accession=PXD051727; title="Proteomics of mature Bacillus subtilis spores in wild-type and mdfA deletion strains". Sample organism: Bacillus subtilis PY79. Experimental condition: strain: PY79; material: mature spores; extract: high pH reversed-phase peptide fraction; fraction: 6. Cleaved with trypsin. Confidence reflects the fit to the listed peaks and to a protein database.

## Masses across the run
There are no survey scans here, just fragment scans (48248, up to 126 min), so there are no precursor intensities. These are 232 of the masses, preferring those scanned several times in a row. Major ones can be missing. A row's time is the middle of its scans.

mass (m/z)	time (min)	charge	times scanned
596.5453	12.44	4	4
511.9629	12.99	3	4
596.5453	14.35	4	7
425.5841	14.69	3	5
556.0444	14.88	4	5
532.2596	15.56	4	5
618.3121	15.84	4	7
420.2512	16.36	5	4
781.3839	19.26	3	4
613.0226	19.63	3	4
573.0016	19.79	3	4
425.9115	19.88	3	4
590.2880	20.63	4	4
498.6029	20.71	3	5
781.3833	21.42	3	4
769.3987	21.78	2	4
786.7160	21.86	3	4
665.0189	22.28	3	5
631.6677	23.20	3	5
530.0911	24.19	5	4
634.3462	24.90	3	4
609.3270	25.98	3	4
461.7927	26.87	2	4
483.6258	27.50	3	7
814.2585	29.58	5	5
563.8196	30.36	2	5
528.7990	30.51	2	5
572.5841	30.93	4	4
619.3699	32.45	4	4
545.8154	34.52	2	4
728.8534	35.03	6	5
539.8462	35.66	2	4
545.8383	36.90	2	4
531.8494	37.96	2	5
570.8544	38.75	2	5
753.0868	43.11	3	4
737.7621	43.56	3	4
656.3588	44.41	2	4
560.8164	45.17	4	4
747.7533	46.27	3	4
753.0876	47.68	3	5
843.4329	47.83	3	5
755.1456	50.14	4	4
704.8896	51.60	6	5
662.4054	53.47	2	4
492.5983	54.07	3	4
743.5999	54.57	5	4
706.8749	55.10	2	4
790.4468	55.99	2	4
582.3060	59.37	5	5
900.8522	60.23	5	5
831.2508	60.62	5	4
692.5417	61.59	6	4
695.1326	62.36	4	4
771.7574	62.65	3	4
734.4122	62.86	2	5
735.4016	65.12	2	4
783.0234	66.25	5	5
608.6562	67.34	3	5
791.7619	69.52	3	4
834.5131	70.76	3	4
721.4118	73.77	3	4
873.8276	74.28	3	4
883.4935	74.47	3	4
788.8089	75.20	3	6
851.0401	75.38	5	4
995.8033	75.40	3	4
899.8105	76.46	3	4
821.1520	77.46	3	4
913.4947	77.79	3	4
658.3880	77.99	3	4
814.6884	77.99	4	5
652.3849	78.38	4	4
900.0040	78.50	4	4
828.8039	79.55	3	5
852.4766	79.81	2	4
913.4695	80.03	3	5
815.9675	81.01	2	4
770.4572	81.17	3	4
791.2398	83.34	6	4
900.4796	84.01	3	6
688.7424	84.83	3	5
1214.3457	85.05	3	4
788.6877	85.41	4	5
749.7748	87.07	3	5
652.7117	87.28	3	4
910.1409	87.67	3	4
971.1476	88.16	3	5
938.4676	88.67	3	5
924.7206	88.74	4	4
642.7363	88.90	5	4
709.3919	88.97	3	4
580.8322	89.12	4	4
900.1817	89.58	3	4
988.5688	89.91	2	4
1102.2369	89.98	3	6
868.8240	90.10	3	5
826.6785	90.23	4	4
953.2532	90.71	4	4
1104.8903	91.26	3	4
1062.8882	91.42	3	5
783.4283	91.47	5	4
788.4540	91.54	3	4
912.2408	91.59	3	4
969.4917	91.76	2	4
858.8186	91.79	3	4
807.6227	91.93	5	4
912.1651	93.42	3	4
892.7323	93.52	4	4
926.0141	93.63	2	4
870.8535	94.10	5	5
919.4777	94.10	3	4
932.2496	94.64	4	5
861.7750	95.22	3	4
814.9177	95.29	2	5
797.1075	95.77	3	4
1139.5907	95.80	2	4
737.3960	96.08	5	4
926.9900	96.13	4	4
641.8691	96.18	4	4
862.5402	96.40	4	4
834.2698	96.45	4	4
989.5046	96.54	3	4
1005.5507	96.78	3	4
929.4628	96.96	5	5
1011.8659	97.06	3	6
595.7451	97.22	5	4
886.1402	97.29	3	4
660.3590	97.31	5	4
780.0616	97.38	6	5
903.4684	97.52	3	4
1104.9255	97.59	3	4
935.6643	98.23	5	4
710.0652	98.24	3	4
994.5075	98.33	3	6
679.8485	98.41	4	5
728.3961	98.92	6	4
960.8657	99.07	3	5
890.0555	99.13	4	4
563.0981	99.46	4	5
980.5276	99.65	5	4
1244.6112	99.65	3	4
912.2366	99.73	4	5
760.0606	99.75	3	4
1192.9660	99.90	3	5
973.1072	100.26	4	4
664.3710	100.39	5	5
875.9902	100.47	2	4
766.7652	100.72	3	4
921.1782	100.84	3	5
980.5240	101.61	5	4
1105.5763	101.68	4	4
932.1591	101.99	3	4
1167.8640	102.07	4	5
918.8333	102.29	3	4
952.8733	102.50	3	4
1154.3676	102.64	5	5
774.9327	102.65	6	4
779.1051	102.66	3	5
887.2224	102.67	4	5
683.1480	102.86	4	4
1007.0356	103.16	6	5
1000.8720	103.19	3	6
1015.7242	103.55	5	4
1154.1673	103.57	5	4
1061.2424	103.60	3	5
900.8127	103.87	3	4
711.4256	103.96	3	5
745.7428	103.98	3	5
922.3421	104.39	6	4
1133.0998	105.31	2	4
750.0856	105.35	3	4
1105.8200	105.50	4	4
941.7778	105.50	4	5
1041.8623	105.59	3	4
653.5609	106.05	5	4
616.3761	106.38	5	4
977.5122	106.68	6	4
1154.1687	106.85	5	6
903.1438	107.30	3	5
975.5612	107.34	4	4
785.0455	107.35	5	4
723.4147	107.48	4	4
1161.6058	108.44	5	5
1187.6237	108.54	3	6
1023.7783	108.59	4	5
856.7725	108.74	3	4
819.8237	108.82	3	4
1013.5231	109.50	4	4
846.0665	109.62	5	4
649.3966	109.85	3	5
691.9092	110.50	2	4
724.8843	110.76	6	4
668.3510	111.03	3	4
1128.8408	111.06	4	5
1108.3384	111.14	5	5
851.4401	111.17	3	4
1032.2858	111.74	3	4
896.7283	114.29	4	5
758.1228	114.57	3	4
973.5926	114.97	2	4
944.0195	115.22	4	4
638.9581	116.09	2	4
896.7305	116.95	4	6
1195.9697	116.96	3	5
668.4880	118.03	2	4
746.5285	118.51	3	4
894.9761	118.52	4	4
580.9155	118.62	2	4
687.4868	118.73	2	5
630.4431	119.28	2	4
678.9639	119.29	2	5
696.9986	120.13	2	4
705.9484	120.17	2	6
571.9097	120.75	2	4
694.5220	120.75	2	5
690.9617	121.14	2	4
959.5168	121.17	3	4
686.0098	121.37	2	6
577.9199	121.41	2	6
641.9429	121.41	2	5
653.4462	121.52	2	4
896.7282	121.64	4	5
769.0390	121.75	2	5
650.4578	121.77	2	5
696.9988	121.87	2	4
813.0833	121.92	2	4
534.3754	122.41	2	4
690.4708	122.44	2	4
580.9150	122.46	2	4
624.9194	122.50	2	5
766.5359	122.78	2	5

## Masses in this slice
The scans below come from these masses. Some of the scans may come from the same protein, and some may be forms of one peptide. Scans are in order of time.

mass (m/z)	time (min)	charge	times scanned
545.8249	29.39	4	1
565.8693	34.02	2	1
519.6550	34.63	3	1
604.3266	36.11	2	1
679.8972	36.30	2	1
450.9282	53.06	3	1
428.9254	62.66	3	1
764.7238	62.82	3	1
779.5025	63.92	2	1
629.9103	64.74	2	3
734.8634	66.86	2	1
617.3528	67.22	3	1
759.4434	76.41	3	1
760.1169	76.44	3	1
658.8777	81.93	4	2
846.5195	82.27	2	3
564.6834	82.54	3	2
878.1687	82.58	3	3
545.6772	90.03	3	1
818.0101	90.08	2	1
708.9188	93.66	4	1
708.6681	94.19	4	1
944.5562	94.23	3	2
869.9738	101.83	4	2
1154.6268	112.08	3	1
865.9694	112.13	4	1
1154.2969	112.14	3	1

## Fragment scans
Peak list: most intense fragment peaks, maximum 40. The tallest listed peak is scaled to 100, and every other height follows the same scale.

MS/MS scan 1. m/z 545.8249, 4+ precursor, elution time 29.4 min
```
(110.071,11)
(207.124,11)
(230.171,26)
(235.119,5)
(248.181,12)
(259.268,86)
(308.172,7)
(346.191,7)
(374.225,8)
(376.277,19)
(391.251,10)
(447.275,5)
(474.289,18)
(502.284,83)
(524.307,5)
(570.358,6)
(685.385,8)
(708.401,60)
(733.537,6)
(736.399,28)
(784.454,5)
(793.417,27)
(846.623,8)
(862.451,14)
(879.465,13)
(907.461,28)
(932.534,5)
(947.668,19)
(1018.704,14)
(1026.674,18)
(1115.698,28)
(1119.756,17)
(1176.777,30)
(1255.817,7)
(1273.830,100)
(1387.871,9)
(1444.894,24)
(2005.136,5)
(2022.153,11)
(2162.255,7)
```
Candidates: {"[+229.1629]-SGQPHGNPGTATLK[+229.1629]K[+229.1629]": "99%"}
Assignments: 110.071 = Imm-H, 207.124 = int(PH-CO), 230.171 = intact tag, 235.119 = int(PH), 374.225 = b_2, 376.277 = y_1, 474.289 = a_3, 502.284 = b_3, 708.401 = a_5, 733.537 = y_2, 736.399 = b_5, 793.417 = b_6, 846.623 = y_3, 879.465 = a_7, 907.461 = b_7, 947.668 = y_4, 1018.704 = y_5, 1119.756 = y_6, 1176.777 = y_7, 1255.817 = y_8-H2O, 1273.830 = y_8, 1387.871 = y_9, 1444.894 = y_10

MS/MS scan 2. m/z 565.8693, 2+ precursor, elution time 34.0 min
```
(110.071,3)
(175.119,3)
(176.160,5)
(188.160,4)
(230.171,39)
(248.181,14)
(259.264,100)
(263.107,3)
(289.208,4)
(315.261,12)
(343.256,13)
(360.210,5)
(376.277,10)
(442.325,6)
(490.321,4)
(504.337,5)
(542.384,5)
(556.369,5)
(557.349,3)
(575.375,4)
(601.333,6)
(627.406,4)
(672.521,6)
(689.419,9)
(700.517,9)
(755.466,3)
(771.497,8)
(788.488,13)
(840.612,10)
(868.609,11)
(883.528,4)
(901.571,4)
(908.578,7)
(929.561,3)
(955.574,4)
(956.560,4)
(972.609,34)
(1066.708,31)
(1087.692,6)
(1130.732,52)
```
Candidates: {"[+229.1629]-LVNAAGK[+229.1629]": "99%"}
Assignments: 230.171 = intact tag, 315.261 = a_1, 343.256 = b_1, 376.277 = y_1, 442.325 = b_2, 504.337 = y_3, 556.369 = b_3, 575.375 = y_4, 627.406 = b_4, 689.419 = y_5, 755.466 = b_6, 788.488 = y_6, 1130.732 = parent

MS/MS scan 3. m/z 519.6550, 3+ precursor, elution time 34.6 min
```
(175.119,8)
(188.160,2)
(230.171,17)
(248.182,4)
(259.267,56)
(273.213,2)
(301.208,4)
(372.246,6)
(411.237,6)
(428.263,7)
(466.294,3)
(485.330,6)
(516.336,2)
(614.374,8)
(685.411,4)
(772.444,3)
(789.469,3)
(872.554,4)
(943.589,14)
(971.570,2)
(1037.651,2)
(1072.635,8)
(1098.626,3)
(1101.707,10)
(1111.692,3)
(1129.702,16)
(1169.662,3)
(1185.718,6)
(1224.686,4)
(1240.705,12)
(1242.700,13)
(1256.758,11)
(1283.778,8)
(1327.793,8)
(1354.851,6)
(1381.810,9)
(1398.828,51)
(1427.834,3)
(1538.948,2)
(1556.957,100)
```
Candidates: {"[+229.1629]-AAIEASK[+229.1629]PGVR": "99%"}
Assignments: 175.119 = y_1, 230.171 = intact tag, 273.213 = a_1, 301.208 = b_1, 372.246 = b_2, 411.237 = y_4-NH3, 428.263 = y_4, 485.330 = b_3, 516.336 = int(ASK[+229.1629]), 614.374 = b_4, 685.411 = b_5, 772.444 = b_6, 872.554 = y_6, 943.589 = y_7, 1072.635 = y_8, 1101.707 = a_7, 1111.692 = b_7-H2O, 1129.702 = b_7, 1185.718 = y_9, 1256.758 = y_10, 1283.778 = b_9, 1556.957 = parent

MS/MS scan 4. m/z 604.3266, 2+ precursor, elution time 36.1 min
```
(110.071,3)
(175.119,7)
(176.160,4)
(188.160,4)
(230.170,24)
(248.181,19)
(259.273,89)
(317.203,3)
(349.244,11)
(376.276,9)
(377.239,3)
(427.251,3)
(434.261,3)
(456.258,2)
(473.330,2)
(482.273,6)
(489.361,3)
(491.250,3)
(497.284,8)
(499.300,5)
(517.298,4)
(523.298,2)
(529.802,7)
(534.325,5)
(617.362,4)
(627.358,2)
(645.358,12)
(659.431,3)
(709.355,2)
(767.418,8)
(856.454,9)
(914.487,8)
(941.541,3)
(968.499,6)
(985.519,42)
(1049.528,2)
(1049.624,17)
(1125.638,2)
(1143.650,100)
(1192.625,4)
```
Candidates: {"[+229.1629]-FGM[+15.9949]QPGGIR": "90%"}
Assignments: 175.119 = y_1, 230.170 = intact tag, 349.244 = a_1, 377.239 = b_1, 434.261 = b_2, 482.273 = y_5-NH3, 499.300 = y_5, 517.298 = b_3-CH4SO, 627.358 = y_6, 645.358 = b_4-CH4SO, 709.355 = b_4, 767.418 = y_8-CH4SO, 856.454 = b_7-CH4SO

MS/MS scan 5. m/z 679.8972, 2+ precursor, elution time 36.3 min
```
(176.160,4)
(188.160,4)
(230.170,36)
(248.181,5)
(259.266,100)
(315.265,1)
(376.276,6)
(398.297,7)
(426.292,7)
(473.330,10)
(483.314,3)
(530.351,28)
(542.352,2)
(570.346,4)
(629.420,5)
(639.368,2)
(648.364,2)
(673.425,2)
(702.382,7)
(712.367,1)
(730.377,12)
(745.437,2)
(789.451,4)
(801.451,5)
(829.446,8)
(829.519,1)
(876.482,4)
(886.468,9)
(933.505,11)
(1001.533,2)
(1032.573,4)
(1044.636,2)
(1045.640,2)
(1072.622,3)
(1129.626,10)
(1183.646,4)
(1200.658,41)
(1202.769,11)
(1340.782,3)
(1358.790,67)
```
Candidates: {"[+42.0106]-MIGILAGMGPK[+229.1629]": "90%"}
Assignments: 230.170 = intact tag, 376.276 = y_1, 473.330 = y_2, 530.351 = y_3, 789.451 = y_6

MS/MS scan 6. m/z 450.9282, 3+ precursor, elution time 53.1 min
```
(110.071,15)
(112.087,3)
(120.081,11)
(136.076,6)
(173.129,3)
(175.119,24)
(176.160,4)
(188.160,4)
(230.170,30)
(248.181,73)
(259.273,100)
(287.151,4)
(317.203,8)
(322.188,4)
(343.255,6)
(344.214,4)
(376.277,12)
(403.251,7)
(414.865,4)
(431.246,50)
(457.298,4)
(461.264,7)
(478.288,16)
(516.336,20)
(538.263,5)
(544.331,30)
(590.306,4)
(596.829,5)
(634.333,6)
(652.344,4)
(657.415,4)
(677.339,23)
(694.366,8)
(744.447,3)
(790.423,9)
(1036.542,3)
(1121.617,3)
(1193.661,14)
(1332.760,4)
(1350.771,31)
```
Candidates: {"[+229.1629]-SNLLSEFRR": "99%"}
Assignments: 112.087 = Imm-R-NH3, 120.081 = Imm-F, 175.119 = y_1, 230.170 = intact tag, 317.203 = b_1, 403.251 = a_2, 431.246 = b_2, 461.264 = y_3-NH3, 478.288 = y_3, 516.336 = a_3, 544.331 = b_3, 590.306 = y_4-NH3, 657.415 = b_4, 677.339 = y_5-NH3, 694.366 = y_5, 744.447 = b_5, 790.423 = y_6-NH3, 1350.771 = parent

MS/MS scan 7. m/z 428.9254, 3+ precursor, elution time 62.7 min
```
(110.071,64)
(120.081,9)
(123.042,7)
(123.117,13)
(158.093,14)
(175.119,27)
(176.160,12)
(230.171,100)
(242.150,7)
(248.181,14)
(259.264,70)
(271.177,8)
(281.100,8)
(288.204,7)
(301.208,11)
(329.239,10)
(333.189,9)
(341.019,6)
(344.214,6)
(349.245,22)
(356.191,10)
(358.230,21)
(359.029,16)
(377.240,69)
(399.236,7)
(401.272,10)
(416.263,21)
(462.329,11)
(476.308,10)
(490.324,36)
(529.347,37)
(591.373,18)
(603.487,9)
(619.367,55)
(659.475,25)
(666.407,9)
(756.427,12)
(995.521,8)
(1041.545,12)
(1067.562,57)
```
Candidates: {"[+229.1629]-FLEHLQLR": "50%", "[+229.1629]-FLEHIQLR": "50%"}
Assignments (best match): 110.071 = Imm-H, 120.081 = Imm-F, 158.093 = y_1-NH3, 175.119 = y_1, 230.171 = intact tag, 242.150 = int(LQ), 271.177 = y_2-NH3, 288.204 = y_2, 349.245 = a_1, 377.240 = b_1, 399.236 = y_3-NH3, 416.263 = y_3, 462.329 = a_2, 490.324 = b_2, 529.347 = y_4, 591.373 = a_3, 619.367 = b_3, 666.407 = y_5, 756.427 = b_4

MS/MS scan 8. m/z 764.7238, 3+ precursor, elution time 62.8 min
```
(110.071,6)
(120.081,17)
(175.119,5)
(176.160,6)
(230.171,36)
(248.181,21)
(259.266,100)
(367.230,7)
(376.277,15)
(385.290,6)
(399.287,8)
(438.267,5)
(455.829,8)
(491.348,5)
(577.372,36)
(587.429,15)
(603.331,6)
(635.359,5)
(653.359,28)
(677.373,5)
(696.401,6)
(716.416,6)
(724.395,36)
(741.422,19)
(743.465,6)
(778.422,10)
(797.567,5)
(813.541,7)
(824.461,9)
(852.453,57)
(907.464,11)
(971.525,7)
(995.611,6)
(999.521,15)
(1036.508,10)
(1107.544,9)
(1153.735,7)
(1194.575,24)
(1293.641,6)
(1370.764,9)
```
Candidates: {"[+229.1629]-HATGGAQFVSAEETLNQFR": "99%"}
Assignments: 110.071 = Imm-H, 120.081 = Imm-F, 175.119 = y_1, 230.171 = intact tag, 367.230 = b_1, 438.267 = b_2, 653.359 = b_5, 677.373 = y_5, 696.401 = a_6, 724.395 = b_6, 778.422 = y_6, 824.461 = a_7, 852.453 = b_7, 907.464 = y_7, 971.525 = a_8, 999.521 = b_8, 1036.508 = y_8, 1107.544 = y_9, 1194.575 = y_10, 1293.641 = y_11

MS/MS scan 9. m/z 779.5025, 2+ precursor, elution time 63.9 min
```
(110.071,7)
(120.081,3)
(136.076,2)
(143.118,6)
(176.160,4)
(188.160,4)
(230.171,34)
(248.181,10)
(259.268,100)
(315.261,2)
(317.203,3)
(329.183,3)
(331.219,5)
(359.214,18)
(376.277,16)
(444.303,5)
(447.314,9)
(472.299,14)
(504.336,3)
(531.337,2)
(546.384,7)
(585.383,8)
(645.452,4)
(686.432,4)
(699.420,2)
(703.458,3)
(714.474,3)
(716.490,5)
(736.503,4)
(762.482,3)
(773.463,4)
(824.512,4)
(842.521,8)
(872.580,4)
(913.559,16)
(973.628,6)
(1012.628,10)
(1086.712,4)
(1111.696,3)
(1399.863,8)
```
Candidates: {"[+229.1629]-Q[+0.9840]ILNVLTLGK[+229.1629]": "99%"}
Assignments: 230.171 = intact tag, 331.219 = a_1, 359.214 = b_1, 376.277 = y_1, 444.303 = a_2, 472.299 = b_2, 546.384 = y_3, 585.383 = b_3, 699.420 = b_4, 973.628 = y_7, 1012.628 = b_7, 1086.712 = y_8

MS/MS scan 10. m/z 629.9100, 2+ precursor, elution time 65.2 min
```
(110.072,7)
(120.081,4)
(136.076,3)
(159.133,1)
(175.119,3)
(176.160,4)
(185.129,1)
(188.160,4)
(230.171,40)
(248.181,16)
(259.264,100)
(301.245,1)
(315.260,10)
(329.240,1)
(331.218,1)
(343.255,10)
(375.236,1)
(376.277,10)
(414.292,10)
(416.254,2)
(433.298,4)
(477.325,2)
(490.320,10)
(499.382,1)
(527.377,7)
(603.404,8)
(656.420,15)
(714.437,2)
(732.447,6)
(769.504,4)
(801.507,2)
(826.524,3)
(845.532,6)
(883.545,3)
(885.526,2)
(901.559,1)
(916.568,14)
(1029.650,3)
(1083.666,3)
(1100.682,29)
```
Candidates: {"[+229.1629]-IALELGGK[+229.1629]": "99%"}
Assignments: 230.171 = intact tag, 315.260 = a_1, 343.255 = b_1, 376.277 = y_1, 414.292 = b_2, 433.298 = y_2, 490.320 = y_3, 499.382 = a_3, 527.377 = b_3, 603.404 = y_4, 656.420 = b_4, 714.437 = y_5-H2O, 732.447 = y_5, 769.504 = b_5, 826.524 = b_6, 845.532 = y_6, 883.545 = b_7, 916.568 = y_7

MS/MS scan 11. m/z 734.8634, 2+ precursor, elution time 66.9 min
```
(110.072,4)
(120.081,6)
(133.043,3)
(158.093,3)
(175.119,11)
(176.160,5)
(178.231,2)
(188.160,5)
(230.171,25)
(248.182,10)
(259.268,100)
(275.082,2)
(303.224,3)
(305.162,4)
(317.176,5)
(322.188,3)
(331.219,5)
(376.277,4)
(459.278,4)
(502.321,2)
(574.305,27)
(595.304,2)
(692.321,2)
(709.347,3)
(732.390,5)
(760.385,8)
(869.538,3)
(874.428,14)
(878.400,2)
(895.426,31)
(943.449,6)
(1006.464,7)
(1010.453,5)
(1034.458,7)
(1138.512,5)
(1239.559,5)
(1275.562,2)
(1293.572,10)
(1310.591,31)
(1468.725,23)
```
Candidates: {"[+229.1629]-TQDWNC[+57.0215]LFR": "99%"}
Assignments: 120.081 = Imm-F, 133.043 = Imm-C(cam), 158.093 = y_1-NH3, 175.119 = y_1, 230.171 = intact tag, 303.224 = a_1, 305.162 = y_2-NH3, 322.188 = y_2, 331.219 = b_1, 459.278 = b_2, 574.305 = b_3, 595.304 = y_4, 692.321 = y_5-NH3, 709.347 = y_5, 732.390 = a_4, 760.385 = b_4, 874.428 = b_5, 878.400 = y_6-NH3, 895.426 = y_6, 1006.464 = a_6, 1010.453 = y_7, 1034.458 = b_6, 1138.512 = y_8, 1468.725 = parent

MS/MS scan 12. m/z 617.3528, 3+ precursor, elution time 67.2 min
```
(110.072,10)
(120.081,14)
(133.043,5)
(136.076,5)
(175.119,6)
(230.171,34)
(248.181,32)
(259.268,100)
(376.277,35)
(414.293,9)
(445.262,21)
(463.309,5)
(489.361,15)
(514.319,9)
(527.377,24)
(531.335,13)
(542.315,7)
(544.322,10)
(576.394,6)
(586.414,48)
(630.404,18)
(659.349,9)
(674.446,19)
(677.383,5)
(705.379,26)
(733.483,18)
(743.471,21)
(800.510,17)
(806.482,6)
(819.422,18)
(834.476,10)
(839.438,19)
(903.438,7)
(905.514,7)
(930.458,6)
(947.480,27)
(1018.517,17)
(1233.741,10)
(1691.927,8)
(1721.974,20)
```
Candidates: {"[+229.1629]-QSPYNQAVFPLK[+229.1629]": "90%"}
Assignments: 120.081 = Imm-F, 136.076 = Imm-Y, 230.171 = intact tag, 376.277 = y_1, 445.262 = b_2, 489.361 = y_2, 514.319 = a_3, 542.315 = b_3, 586.414 = y_3, 677.383 = a_4, 705.379 = b_4, 733.483 = y_4, 819.422 = b_5, 930.458 = b_6-NH3, 947.480 = b_6, 1018.517 = b_7

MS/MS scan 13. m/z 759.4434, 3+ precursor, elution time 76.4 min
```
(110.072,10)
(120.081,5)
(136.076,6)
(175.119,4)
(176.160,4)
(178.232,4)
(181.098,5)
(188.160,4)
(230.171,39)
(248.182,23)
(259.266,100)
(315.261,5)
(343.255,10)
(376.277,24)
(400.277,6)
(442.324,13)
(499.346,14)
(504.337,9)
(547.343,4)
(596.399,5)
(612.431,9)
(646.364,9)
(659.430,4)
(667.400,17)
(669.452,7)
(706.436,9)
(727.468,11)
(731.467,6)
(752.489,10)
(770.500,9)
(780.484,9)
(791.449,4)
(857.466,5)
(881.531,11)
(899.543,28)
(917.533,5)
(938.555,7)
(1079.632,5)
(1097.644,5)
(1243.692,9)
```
Candidates: {"[+229.1629]-AVVLGTEPTIQSAIYQK[+229.1629]": "99%"}
Assignments: 136.076 = Imm-Y, 230.171 = intact tag, 376.277 = y_1, 400.277 = b_2, 499.346 = b_3, 504.337 = y_2, 612.431 = b_4, 667.400 = y_3, 669.452 = b_5, 752.489 = b_6-H2O, 770.500 = b_6, 780.484 = y_4, 881.531 = b_7-H2O, 899.543 = b_7, 938.555 = y_6, 1079.632 = b_9-H2O, 1097.644 = b_9

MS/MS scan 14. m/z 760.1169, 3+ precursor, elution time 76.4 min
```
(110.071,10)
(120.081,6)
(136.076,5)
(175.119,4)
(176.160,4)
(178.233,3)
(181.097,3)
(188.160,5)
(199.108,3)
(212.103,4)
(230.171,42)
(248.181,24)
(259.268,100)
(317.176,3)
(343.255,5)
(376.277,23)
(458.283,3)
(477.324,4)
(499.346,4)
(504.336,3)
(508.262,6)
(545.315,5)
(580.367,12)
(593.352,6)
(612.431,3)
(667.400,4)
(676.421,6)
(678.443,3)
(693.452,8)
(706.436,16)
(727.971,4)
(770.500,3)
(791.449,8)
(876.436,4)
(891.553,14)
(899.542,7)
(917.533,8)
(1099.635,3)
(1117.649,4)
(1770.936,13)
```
Candidates: {"[+229.1629]-AVVLGTEPTIQSAIYQK[+229.1629] picked at isotope +2": "90%"}
Assignments: 136.076 = Imm-Y, 230.171 = intact tag, 376.277 = y_1, 499.346 = b_3, 504.336 = y_2, 612.431 = b_4, 667.400 = y_3, 770.500 = b_6, 899.542 = b_7

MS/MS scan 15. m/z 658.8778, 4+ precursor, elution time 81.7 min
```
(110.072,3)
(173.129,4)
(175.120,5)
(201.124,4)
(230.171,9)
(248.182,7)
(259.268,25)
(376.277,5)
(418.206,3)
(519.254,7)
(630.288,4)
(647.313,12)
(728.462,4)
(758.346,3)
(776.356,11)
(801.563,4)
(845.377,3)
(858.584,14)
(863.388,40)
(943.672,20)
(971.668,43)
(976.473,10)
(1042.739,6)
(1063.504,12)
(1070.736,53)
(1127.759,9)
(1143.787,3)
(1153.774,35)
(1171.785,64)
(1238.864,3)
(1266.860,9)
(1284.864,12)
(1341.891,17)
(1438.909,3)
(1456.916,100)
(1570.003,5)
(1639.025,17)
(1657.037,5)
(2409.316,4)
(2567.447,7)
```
Candidates: {"[+229.1629]-K[+229.1629]LTGIVTLGDLSLSEQTNER": "99%"}
Assignments: 173.129 = int(VT-CO), 175.120 = y_1, 201.124 = int(VT), 230.171 = intact tag, 418.206 = y_3, 519.254 = y_4, 630.288 = y_5-NH3, 647.313 = y_5, 758.346 = y_6-H2O, 776.356 = y_6, 801.563 = b_3, 845.377 = y_7-H2O, 858.584 = b_4, 863.388 = y_7, 943.672 = a_5, 971.668 = b_5, 976.473 = y_8, 1042.739 = a_6, 1063.504 = y_9, 1070.736 = b_6, 1143.787 = a_7, 1153.774 = b_7-H2O, 1171.785 = b_7, 1266.860 = b_8-H2O, 1284.864 = b_8, 1341.891 = b_9, 1438.909 = b_10-H2O, 1456.916 = b_10, 1570.003 = b_11, 1639.025 = b_12-H2O, 1657.037 = b_12

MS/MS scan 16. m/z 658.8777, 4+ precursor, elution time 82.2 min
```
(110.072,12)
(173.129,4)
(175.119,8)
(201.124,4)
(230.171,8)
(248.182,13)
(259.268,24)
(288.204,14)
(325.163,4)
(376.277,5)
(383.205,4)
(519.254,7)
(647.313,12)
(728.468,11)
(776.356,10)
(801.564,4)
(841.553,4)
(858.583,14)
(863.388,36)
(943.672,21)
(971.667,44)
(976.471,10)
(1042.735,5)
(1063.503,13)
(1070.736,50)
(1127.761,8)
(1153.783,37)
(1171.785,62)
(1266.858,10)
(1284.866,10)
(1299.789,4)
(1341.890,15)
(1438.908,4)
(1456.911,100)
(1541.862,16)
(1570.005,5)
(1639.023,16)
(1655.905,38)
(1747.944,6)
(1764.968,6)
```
Same precursor as scan 15. The peaks in common include scan 15's b_11, y_1, y_4, y_5, y_6, y_7, y_8 and y_9.
Candidates: {"[+229.1629]-K[+229.1629]LTGIVTLGDLSLSEQTNER": "99%"}
Assignments: 173.129 = int(VT-CO), 175.119 = y_1, 201.124 = int(VT), 230.171 = intact tag, 519.254 = y_4, 647.313 = y_5, 776.356 = y_6, 801.564 = b_3, 841.553 = b_4-NH3, 858.583 = b_4, 863.388 = y_7, 943.672 = a_5, 971.667 = b_5, 976.471 = y_8, 1042.735 = a_6, 1063.503 = y_9, 1070.736 = b_6, 1153.783 = b_7-H2O, 1171.785 = b_7, 1266.858 = b_8-H2O, 1284.866 = b_8, 1341.890 = b_9, 1438.908 = b_10-H2O, 1456.911 = b_10, 1570.005 = b_11, 1639.023 = b_12-H2O

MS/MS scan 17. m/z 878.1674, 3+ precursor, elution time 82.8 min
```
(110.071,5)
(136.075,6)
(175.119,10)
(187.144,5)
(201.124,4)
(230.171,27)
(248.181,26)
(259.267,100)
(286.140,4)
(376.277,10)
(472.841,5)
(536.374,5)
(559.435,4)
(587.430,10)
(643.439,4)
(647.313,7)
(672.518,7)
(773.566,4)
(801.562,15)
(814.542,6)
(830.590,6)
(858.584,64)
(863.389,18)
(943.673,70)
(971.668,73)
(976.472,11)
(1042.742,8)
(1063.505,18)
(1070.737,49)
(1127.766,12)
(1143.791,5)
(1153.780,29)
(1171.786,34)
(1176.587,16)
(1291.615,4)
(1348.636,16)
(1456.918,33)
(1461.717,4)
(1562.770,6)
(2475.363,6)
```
Same neutral mass as scan 16, at another charge. Shared peaks include that scan's b_6, b_7, b_10, y_1, y_5, y_7, y_8 and y_9.
Candidates: {"[+229.1629]-K[+229.1629]LTGIVTLGDLSLSEQTNER": "99%"}
Assignments: 175.119 = y_1, 201.124 = int(VT), 230.171 = intact tag, 286.140 = int(LGD), 559.435 = a_1, 587.430 = b_1, 647.313 = y_5, 672.518 = a_2, 773.566 = a_3, 801.562 = b_3, 830.590 = a_4, 858.584 = b_4, 863.389 = y_7, 943.673 = a_5, 971.668 = b_5, 976.472 = y_8, 1042.742 = a_6, 1063.505 = y_9, 1070.737 = b_6, 1143.791 = a_7, 1153.780 = b_7-H2O, 1171.786 = b_7, 1176.587 = y_10, 1291.615 = y_11, 1348.636 = y_12, 1456.918 = b_10, 1461.717 = y_13, 1562.770 = y_14

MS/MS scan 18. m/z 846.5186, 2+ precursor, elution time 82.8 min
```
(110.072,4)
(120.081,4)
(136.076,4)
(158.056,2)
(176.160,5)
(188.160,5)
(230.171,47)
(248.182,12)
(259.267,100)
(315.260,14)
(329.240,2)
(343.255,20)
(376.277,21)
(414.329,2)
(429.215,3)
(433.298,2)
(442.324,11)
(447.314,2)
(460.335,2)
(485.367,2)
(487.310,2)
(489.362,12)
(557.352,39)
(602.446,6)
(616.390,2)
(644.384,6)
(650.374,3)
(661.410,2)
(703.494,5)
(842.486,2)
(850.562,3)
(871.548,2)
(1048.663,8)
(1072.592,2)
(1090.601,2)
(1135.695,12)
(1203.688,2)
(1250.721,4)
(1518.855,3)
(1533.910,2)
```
Candidates: {"[+229.1629]-IVN[+0.9840]SPTFTIIK[+229.1629]": "99%"}
Assignments: 120.081 = Imm-F, 230.171 = intact tag, 315.260 = a_1, 343.255 = b_1, 376.277 = y_1, 414.329 = a_2, 442.324 = b_2, 489.362 = y_2, 557.352 = b_3, 602.446 = y_3, 616.390 = a_4, 644.384 = b_4, 703.494 = y_4, 842.486 = b_6, 850.562 = y_5, 1048.663 = y_7, 1072.592 = b_8-H2O, 1090.601 = b_8, 1135.695 = y_8, 1203.688 = b_9, 1250.721 = y_9

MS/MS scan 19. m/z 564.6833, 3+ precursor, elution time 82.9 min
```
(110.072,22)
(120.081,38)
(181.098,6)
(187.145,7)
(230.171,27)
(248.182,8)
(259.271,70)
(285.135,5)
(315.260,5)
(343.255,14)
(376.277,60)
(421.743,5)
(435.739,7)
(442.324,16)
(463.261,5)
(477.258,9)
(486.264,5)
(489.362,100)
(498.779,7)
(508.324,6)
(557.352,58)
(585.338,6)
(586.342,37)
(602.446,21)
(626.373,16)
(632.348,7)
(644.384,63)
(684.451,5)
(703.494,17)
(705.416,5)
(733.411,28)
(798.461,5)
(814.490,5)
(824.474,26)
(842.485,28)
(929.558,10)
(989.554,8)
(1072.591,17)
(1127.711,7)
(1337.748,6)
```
The same neutral mass as scan 18, at another charge and at about the same time. The peaks in common include scan 18's b_2, b_3, b_4, b_6, y_1, y_2, y_3 and y_4.
Candidates: {"[+229.1629]-IVN[+0.9840]SPTFTIIK[+229.1629]": "99%"}
Assignments: 120.081 = Imm-F, 230.171 = intact tag, 315.260 = a_1, 343.255 = b_1, 376.277 = y_1, 442.324 = b_2, 489.362 = y_2, 557.352 = b_3, 602.446 = y_3, 626.373 = b_4-H2O, 644.384 = b_4, 703.494 = y_4, 814.490 = a_6, 824.474 = b_6-H2O, 842.485 = b_6, 989.554 = b_7, 1072.591 = b_8-H2O

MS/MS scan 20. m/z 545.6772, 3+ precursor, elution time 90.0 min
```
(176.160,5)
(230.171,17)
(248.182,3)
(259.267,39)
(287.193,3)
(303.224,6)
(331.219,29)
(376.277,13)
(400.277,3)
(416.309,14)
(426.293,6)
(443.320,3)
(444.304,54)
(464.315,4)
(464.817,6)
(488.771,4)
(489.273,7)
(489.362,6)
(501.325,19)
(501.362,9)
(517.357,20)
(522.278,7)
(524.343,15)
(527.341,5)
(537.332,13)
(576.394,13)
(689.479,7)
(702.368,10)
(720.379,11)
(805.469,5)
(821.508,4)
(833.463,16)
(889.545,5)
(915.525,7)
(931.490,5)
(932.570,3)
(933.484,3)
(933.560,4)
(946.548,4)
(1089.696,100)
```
Candidates: {"[+229.1629]-EYPTLILSLK[+229.1629]": "99%"}
Assignments: 230.171 = intact tag, 331.219 = a_1, 376.277 = y_1, 489.362 = y_2, 522.278 = b_2, 576.394 = y_3, 689.479 = y_4, 702.368 = b_4-H2O, 720.379 = b_4, 805.469 = a_5, 833.463 = b_5, 946.548 = b_6

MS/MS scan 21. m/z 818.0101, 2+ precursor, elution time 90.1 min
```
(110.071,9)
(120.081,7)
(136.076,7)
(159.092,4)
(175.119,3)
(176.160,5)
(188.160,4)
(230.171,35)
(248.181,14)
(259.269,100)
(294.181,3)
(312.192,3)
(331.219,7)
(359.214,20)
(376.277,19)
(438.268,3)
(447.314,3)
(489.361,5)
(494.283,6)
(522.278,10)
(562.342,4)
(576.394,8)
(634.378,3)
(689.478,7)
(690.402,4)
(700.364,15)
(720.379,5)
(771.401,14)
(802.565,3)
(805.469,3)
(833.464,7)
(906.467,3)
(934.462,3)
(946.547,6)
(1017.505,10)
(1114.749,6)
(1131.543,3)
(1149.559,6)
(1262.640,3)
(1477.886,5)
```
The same neutral mass as scan 20, in a different charge state and at about the same time. The peaks in common include that scan's b_2, b_4, b_5, b_6, y_1, y_2, y_3 and y_4.
Candidates: {"[+229.1629]-EYPTLILSLK[+229.1629]": "99%"}
Assignments: 136.076 = Imm-Y, 230.171 = intact tag, 294.181 = int(PTL-H2O), 312.192 = int(PTL), 331.219 = a_1, 359.214 = b_1, 376.277 = y_1, 489.361 = y_2, 494.283 = a_2, 522.278 = b_2, 576.394 = y_3, 689.478 = y_4, 720.379 = b_4, 802.565 = y_5, 805.469 = a_5, 833.464 = b_5, 946.547 = b_6
Likely co-fragmented peptide: [+229.1629]-AHFDAYTNLIFQIQGEK[+229.1629] (3+, m/z 818.44): 438.268 = b_2, 562.342 = y_3, 690.402 = y_4, 700.364 = b_4, 771.401 = b_5, 934.462 = b_6, 1149.559 = b_8, 1262.640 = b_9

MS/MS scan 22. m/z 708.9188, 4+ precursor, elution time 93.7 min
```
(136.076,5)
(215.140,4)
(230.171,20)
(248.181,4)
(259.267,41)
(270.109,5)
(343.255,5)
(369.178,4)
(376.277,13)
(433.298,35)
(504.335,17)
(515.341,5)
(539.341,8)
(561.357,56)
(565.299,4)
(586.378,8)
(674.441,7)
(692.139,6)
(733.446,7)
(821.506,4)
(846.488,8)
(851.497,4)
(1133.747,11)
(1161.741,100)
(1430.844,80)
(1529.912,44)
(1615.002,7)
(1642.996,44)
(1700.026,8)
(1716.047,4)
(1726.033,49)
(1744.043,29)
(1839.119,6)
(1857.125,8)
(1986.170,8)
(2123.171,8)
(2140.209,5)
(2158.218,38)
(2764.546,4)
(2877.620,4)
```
Candidates: {"[+229.1629]-LTAAFAK[+229.1629]PGDVLTLEGDLGAGK[+229.1629] picked at isotope +1": "99%"}
Assignments: 215.140 = int(LT), 230.171 = intact tag, 270.109 = int(PGD), 343.255 = b_1, 369.178 = int(PGDV), 376.277 = y_1, 433.298 = y_2, 504.335 = y_3, 515.341 = b_3, 561.357 = y_4, 586.378 = b_4, 674.441 = y_5, 733.446 = b_5, 846.488 = y_7, 1133.747 = a_7, 1161.741 = b_7, 1430.844 = b_10, 1529.912 = b_11, 1615.002 = a_12, 1642.996 = b_12, 1716.047 = a_13, 1726.033 = b_13-H2O, 1744.043 = b_13, 1839.119 = b_14-H2O, 1857.125 = b_14, 1986.170 = b_15, 2140.209 = b_17-H2O, 2158.218 = b_17

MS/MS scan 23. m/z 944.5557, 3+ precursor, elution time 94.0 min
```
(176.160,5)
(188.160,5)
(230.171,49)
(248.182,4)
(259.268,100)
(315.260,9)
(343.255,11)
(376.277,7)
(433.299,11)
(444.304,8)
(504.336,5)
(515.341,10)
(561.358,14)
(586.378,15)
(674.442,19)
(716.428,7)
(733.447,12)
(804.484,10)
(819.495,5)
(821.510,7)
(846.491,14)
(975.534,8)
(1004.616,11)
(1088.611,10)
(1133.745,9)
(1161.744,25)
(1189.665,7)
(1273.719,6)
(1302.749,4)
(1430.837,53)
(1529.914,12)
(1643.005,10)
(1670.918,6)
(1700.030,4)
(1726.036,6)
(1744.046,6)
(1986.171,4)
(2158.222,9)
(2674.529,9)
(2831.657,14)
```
Candidates: {"[+229.1629]-LTAAFAK[+229.1629]PGDVLTLEGDLGAGK[+229.1629]": "99%"}
Assignments: 230.171 = intact tag, 315.260 = a_1, 343.255 = b_1, 376.277 = y_1, 433.299 = y_2, 444.304 = b_2, 504.336 = y_3, 515.341 = b_3, 561.358 = y_4, 586.378 = b_4, 674.442 = y_5, 733.447 = b_5, 804.484 = b_6, 846.491 = y_7, 975.534 = y_8, 1088.611 = y_9, 1133.745 = a_7, 1161.744 = b_7, 1189.665 = y_10, 1302.749 = y_11, 1430.837 = b_10, 1529.914 = b_11, 1643.005 = b_12, 1670.918 = y_15, 1726.036 = b_13-H2O, 1744.046 = b_13, 1986.171 = b_15, 2158.222 = b_17, 2831.657 = parent

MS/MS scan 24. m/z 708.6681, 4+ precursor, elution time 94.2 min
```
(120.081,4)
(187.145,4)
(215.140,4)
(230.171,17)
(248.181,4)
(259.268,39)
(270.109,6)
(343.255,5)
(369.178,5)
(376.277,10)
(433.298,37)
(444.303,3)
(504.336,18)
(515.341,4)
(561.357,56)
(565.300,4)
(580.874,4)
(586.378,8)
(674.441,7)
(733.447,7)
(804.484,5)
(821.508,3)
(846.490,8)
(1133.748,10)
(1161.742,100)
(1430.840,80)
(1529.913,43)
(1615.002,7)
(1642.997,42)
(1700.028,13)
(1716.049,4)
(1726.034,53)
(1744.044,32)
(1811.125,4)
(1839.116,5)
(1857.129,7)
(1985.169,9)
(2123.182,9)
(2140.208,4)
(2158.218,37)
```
Same neutral mass as scan 23, at another charge and at about the same time. The peaks in common include that scan's b_13, b_17, y_1, y_2, y_3, y_4, y_5 and y_7.
Candidates: {"[+229.1629]-LTAAFAK[+229.1629]PGDVLTLEGDLGAGK[+229.1629]": "99%"}
Assignments: 120.081 = Imm-F, 187.145 = int(LT-CO), 215.140 = int(LT), 230.171 = intact tag, 270.109 = int(PGD), 343.255 = b_1, 369.178 = int(PGDV), 376.277 = y_1, 433.298 = y_2, 444.303 = b_2, 504.336 = y_3, 515.341 = b_3, 561.357 = y_4, 586.378 = b_4, 674.441 = y_5, 733.447 = b_5, 804.484 = b_6, 846.490 = y_7, 1133.748 = a_7, 1161.742 = b_7, 1430.840 = b_10, 1529.913 = b_11, 1615.002 = a_12, 1642.997 = b_12, 1716.049 = a_13, 1726.034 = b_13-H2O, 1744.044 = b_13, 1839.116 = b_14-H2O, 1857.129 = b_14, 2140.208 = b_17-H2O, 2158.218 = b_17

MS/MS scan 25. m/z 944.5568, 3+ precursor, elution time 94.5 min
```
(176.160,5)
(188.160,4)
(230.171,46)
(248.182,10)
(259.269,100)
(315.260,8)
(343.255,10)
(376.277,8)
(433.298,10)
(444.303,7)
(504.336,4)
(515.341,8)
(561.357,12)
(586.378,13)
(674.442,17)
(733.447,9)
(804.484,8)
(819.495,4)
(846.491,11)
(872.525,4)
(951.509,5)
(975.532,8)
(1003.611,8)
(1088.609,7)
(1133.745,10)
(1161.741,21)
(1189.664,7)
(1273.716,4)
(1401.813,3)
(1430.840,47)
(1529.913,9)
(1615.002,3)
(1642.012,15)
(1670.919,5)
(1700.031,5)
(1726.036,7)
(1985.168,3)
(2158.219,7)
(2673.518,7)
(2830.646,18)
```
The same precursor as scan 23. Recurring here: that scan's y_3, y_4, y_5, y_7, y_8, y_9, y_10 and y_15.
Candidates: {"[+229.1629]-LTAAFAK[+229.1629]PGDVLTLEGDLGAGK[+229.1629]": "99%"}
Assignments: 230.171 = intact tag, 315.260 = a_1, 343.255 = b_1, 376.277 = y_1, 433.298 = y_2, 444.303 = b_2, 504.336 = y_3, 515.341 = b_3, 561.357 = y_4, 586.378 = b_4, 674.442 = y_5, 733.447 = b_5, 804.484 = b_6, 846.491 = y_7, 872.525 = b_13²⁺, 975.532 = y_8, 1088.609 = y_9, 1133.745 = a_7, 1161.741 = b_7, 1189.664 = y_10, 1401.813 = y_12, 1430.840 = b_10, 1529.913 = b_11, 1670.919 = y_15, 1726.036 = b_13-H2O, 2158.219 = b_17

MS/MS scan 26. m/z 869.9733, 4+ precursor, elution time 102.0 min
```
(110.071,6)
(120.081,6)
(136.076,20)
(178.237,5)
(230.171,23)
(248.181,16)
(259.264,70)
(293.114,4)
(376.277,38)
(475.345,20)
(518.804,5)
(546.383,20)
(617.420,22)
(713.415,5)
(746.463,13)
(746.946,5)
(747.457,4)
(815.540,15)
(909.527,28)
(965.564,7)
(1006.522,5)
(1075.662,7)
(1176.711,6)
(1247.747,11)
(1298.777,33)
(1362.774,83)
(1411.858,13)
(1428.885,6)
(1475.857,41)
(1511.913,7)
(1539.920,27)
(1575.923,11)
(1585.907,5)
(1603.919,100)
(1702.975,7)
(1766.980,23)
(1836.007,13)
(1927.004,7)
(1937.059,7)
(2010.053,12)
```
Candidates: {"[+229.1629]-IK[+229.1629]DLM[+15.9949]TADLQYC[+57.0215]TVLDNVYEAAVK[+229.1629]": "99%"}
Assignments: 136.076 = Imm-Y, 230.171 = intact tag, 293.114 = int(YE), 376.277 = y_1, 475.345 = y_2, 546.383 = y_3, 617.420 = y_4, 746.463 = y_5, 815.540 = b_3, 909.527 = y_6, 1075.662 = b_5, 1176.711 = b_6, 1247.747 = b_7, 1298.777 = b_8-CH4SO, 1362.774 = b_8, 1411.858 = b_9-CH4SO, 1475.857 = b_9, 1539.920 = b_10-CH4SO, 1575.923 = a_10, 1585.907 = b_10-H2O, 1603.919 = b_10, 1702.975 = b_11-CH4SO, 1766.980 = b_11, 1927.004 = b_12, 2010.053 = b_13-H2O

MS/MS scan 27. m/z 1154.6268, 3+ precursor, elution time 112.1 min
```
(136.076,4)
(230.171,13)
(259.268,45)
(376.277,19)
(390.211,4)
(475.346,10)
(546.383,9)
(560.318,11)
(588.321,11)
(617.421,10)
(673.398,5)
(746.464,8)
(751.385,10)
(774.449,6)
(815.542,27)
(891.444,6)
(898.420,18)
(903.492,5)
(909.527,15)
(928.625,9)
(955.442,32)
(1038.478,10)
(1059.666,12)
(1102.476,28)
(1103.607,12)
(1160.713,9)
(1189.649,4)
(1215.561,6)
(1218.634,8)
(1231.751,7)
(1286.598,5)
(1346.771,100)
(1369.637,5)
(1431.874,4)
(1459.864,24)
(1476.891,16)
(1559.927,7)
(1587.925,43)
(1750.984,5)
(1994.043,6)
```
Candidates: {"[+229.1629]-IK[+229.1629]DLMTADLQYC[+57.0215]TVLDNVYEAAVK[+229.1629] picked at isotope +1": "90%", "[+229.1629]-IK[+229.1629]DLMTADLQYC[+57.0215]TVLDN[+0.9840]VYEAAVK[+229.1629]": "5%"}
Assignments (best match): 136.076 = Imm-Y, 230.171 = intact tag, 376.277 = y_1, 475.346 = y_2, 546.383 = y_3, 617.421 = y_4, 746.464 = y_5, 815.542 = b_3, 909.527 = y_6, 928.625 = b_4, 1059.666 = b_5, 1103.607 = b_15-H2O²⁺, 1160.713 = b_6, 1218.634 = b_17-NH3²⁺, 1231.751 = b_7, 1346.771 = b_8, 1431.874 = a_9, 1459.864 = b_9, 1559.927 = a_10, 1587.925 = b_10, 1750.984 = b_11, 1994.043 = b_13-H2O

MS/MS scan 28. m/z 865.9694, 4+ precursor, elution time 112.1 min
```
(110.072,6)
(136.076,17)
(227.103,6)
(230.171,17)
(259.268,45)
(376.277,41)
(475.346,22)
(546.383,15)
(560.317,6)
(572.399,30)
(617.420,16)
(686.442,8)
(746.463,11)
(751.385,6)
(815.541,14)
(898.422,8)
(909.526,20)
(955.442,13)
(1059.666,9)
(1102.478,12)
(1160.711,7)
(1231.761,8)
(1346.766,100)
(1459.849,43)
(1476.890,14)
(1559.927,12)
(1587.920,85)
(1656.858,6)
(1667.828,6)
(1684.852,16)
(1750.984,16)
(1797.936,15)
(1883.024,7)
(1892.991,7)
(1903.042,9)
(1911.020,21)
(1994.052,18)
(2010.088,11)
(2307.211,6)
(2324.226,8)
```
Against scan 26, the neutral mass is about 16.02 Da lighter. Recurring here: scan 26's b_3, y_1, y_2, y_3, y_4, y_5 and y_6. Shifted by that mass: scan 26's b_5 to 1059.666, b_6 to 1160.711, b_10 to 1587.920, b_11 to 1750.984, b_12 to 1911.020.
Candidates: {"[+229.1629]-IK[+229.1629]DLMTADLQYC[+57.0215]TVLDNVYEAAVK[+229.1629]": "99%"}
Assignments: 136.076 = Imm-Y, 230.171 = intact tag, 376.277 = y_1, 475.346 = y_2, 546.383 = y_3, 617.420 = y_4, 746.463 = y_5, 815.541 = b_3, 909.526 = y_6, 1059.666 = b_5, 1160.711 = b_6, 1231.761 = b_7, 1559.927 = a_10, 1587.920 = b_10, 1750.984 = b_11, 1883.024 = a_12, 1892.991 = b_12-H2O, 1911.020 = b_12, 1994.052 = b_13-H2O

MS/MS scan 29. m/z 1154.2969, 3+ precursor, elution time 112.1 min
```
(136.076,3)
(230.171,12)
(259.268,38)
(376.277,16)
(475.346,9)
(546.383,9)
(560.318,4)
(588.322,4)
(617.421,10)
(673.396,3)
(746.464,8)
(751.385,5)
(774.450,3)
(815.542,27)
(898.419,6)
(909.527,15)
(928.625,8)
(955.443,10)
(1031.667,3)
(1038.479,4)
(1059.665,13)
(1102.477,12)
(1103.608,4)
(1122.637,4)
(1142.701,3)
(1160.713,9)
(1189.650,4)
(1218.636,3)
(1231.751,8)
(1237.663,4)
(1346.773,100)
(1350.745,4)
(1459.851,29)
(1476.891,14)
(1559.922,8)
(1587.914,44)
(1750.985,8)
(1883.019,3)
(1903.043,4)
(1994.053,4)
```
The same neutral mass as scan 28, at another charge and at about the same time. Shared peaks include scan 28's b_10, b_11, y_1, y_2, y_3, y_4, y_5 and y_6.
Candidates: {"[+229.1629]-IK[+229.1629]DLMTADLQYC[+57.0215]TVLDNVYEAAVK[+229.1629]": "99%"}
Assignments: 136.076 = Imm-Y, 230.171 = intact tag, 376.277 = y_1, 475.346 = y_2, 546.383 = y_3, 617.421 = y_4, 746.464 = y_5, 815.542 = b_3, 909.527 = y_6, 928.625 = b_4, 1031.667 = a_5, 1059.665 = b_5, 1103.608 = b_15-H2O²⁺, 1122.637 = y_8, 1142.701 = b_6-H2O, 1160.713 = b_6, 1218.636 = b_17-NH3²⁺, 1231.751 = b_7, 1237.663 = y_9, 1346.773 = b_8, 1350.745 = y_10, 1459.851 = b_9, 1559.922 = a_10, 1587.914 = b_10, 1750.985 = b_11, 1994.053 = b_13-H2O

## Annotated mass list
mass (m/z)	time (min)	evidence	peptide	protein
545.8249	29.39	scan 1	[+229.1629]-SGQPHGNPGTATLK[+229.1629]K[+229.1629]	ykvY
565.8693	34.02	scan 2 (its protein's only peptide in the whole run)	[+229.1629]-LVNAAGK[+229.1629]	yhzD (rests on one peptide)
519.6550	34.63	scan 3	[+229.1629]-AAIEASK[+229.1629]PGVR	ykvY
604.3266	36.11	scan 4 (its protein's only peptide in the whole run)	[+229.1629]-FGM[+15.9949]QPGGIR	rimI (rests on one peptide)
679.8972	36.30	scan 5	[+42.0106]-MIGILAGMGPK[+229.1629]	racX
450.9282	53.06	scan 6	[+229.1629]-SNLLSEFRR	tuaH
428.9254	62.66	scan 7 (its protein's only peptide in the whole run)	[+229.1629]-FLEHLQLR (I or L uncertain)	ydeN (rests on one peptide)
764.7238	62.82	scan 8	[+229.1629]-HATGGAQFVSAEETLNQFR	ykvY
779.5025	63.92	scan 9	[+229.1629]-Q[+0.9840]ILNVLTLGK[+229.1629]	-
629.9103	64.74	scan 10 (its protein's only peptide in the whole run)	[+229.1629]-IALELGGK[+229.1629]	gbsA (rests on one peptide)
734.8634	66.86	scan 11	[+229.1629]-TQDWNC[+57.0215]LFR	tuaH
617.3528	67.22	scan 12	[+229.1629]-QSPYNQAVFPLK[+229.1629]	tuaH
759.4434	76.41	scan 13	[+229.1629]-AVVLGTEPTIQSAIYQK[+229.1629]	racX
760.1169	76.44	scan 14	[+229.1629]-AVVLGTEPTIQSAIYQK[+229.1629] picked at isotope +2	racX
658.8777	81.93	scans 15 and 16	[+229.1629]-K[+229.1629]LTGIVTLGDLSLSEQTNER	ylbB
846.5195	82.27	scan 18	[+229.1629]-IVN[+0.9840]SPTFTIIK[+229.1629]	tsaE
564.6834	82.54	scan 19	[+229.1629]-IVN[+0.9840]SPTFTIIK[+229.1629]	tsaE
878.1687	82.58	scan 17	[+229.1629]-K[+229.1629]LTGIVTLGDLSLSEQTNER	ylbB
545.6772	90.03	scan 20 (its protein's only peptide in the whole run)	[+229.1629]-EYPTLILSLK[+229.1629]	ywqA (rests on one peptide)
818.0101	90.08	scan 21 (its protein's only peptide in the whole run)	[+229.1629]-EYPTLILSLK[+229.1629]	ywqA (rests on one peptide)
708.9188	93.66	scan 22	[+229.1629]-LTAAFAK[+229.1629]PGDVLTLEGDLGAGK[+229.1629] picked at isotope +1	tsaE
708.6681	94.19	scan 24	[+229.1629]-LTAAFAK[+229.1629]PGDVLTLEGDLGAGK[+229.1629]	tsaE
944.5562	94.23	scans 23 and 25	[+229.1629]-LTAAFAK[+229.1629]PGDVLTLEGDLGAGK[+229.1629]	tsaE
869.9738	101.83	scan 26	[+229.1629]-IK[+229.1629]DLM[+15.9949]TADLQYC[+57.0215]TVLDNVYEAAVK[+229.1629]	ylbB
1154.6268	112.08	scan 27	[+229.1629]-IK[+229.1629]DLMTADLQYC[+57.0215]TVLDNVYEAAVK[+229.1629] picked at isotope +1	ylbB
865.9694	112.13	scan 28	[+229.1629]-IK[+229.1629]DLMTADLQYC[+57.0215]TVLDNVYEAAVK[+229.1629]	ylbB
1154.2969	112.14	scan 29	[+229.1629]-IK[+229.1629]DLMTADLQYC[+57.0215]TVLDNVYEAAVK[+229.1629]	ylbB

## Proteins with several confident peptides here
- Scans 1, 3 and 8: 3 peptides of Putative dipeptidase YkvY (ykvY, O31689). These scans cover residues 117-135, 201-215 and 260-270 of its 363 residues.
- Scans 5, 13 and 14: 2 peptides of Broad specificity amino-acid racemase RacX (racX, P32960). These scans cover residues 1-11 and 118-134 of its 227 residues.
- Scans 6, 11 and 12: 3 peptides of Putative teichuronic acid biosynthesis glycosyltransferase TuaH (tuaH, O32267). These scans cover residues 145-153, 301-312 and 377-385 of its 397 residues.
- Scans 15, 16, 17, 26, 27, 28 and 29: 2 peptides of Uncharacterized protein YlbB (ylbB, O34682). These scans cover residues 4-27 and 109-128 of its 148 residues.
- Scans 18, 19, 22, 23, 24 and 25: 2 peptides of tRNA threonylcarbamoyladenosine biosynthesis protein TsaE (tsaE, O05515). These scans cover residues 20-41 and 57-67 of its 158 residues.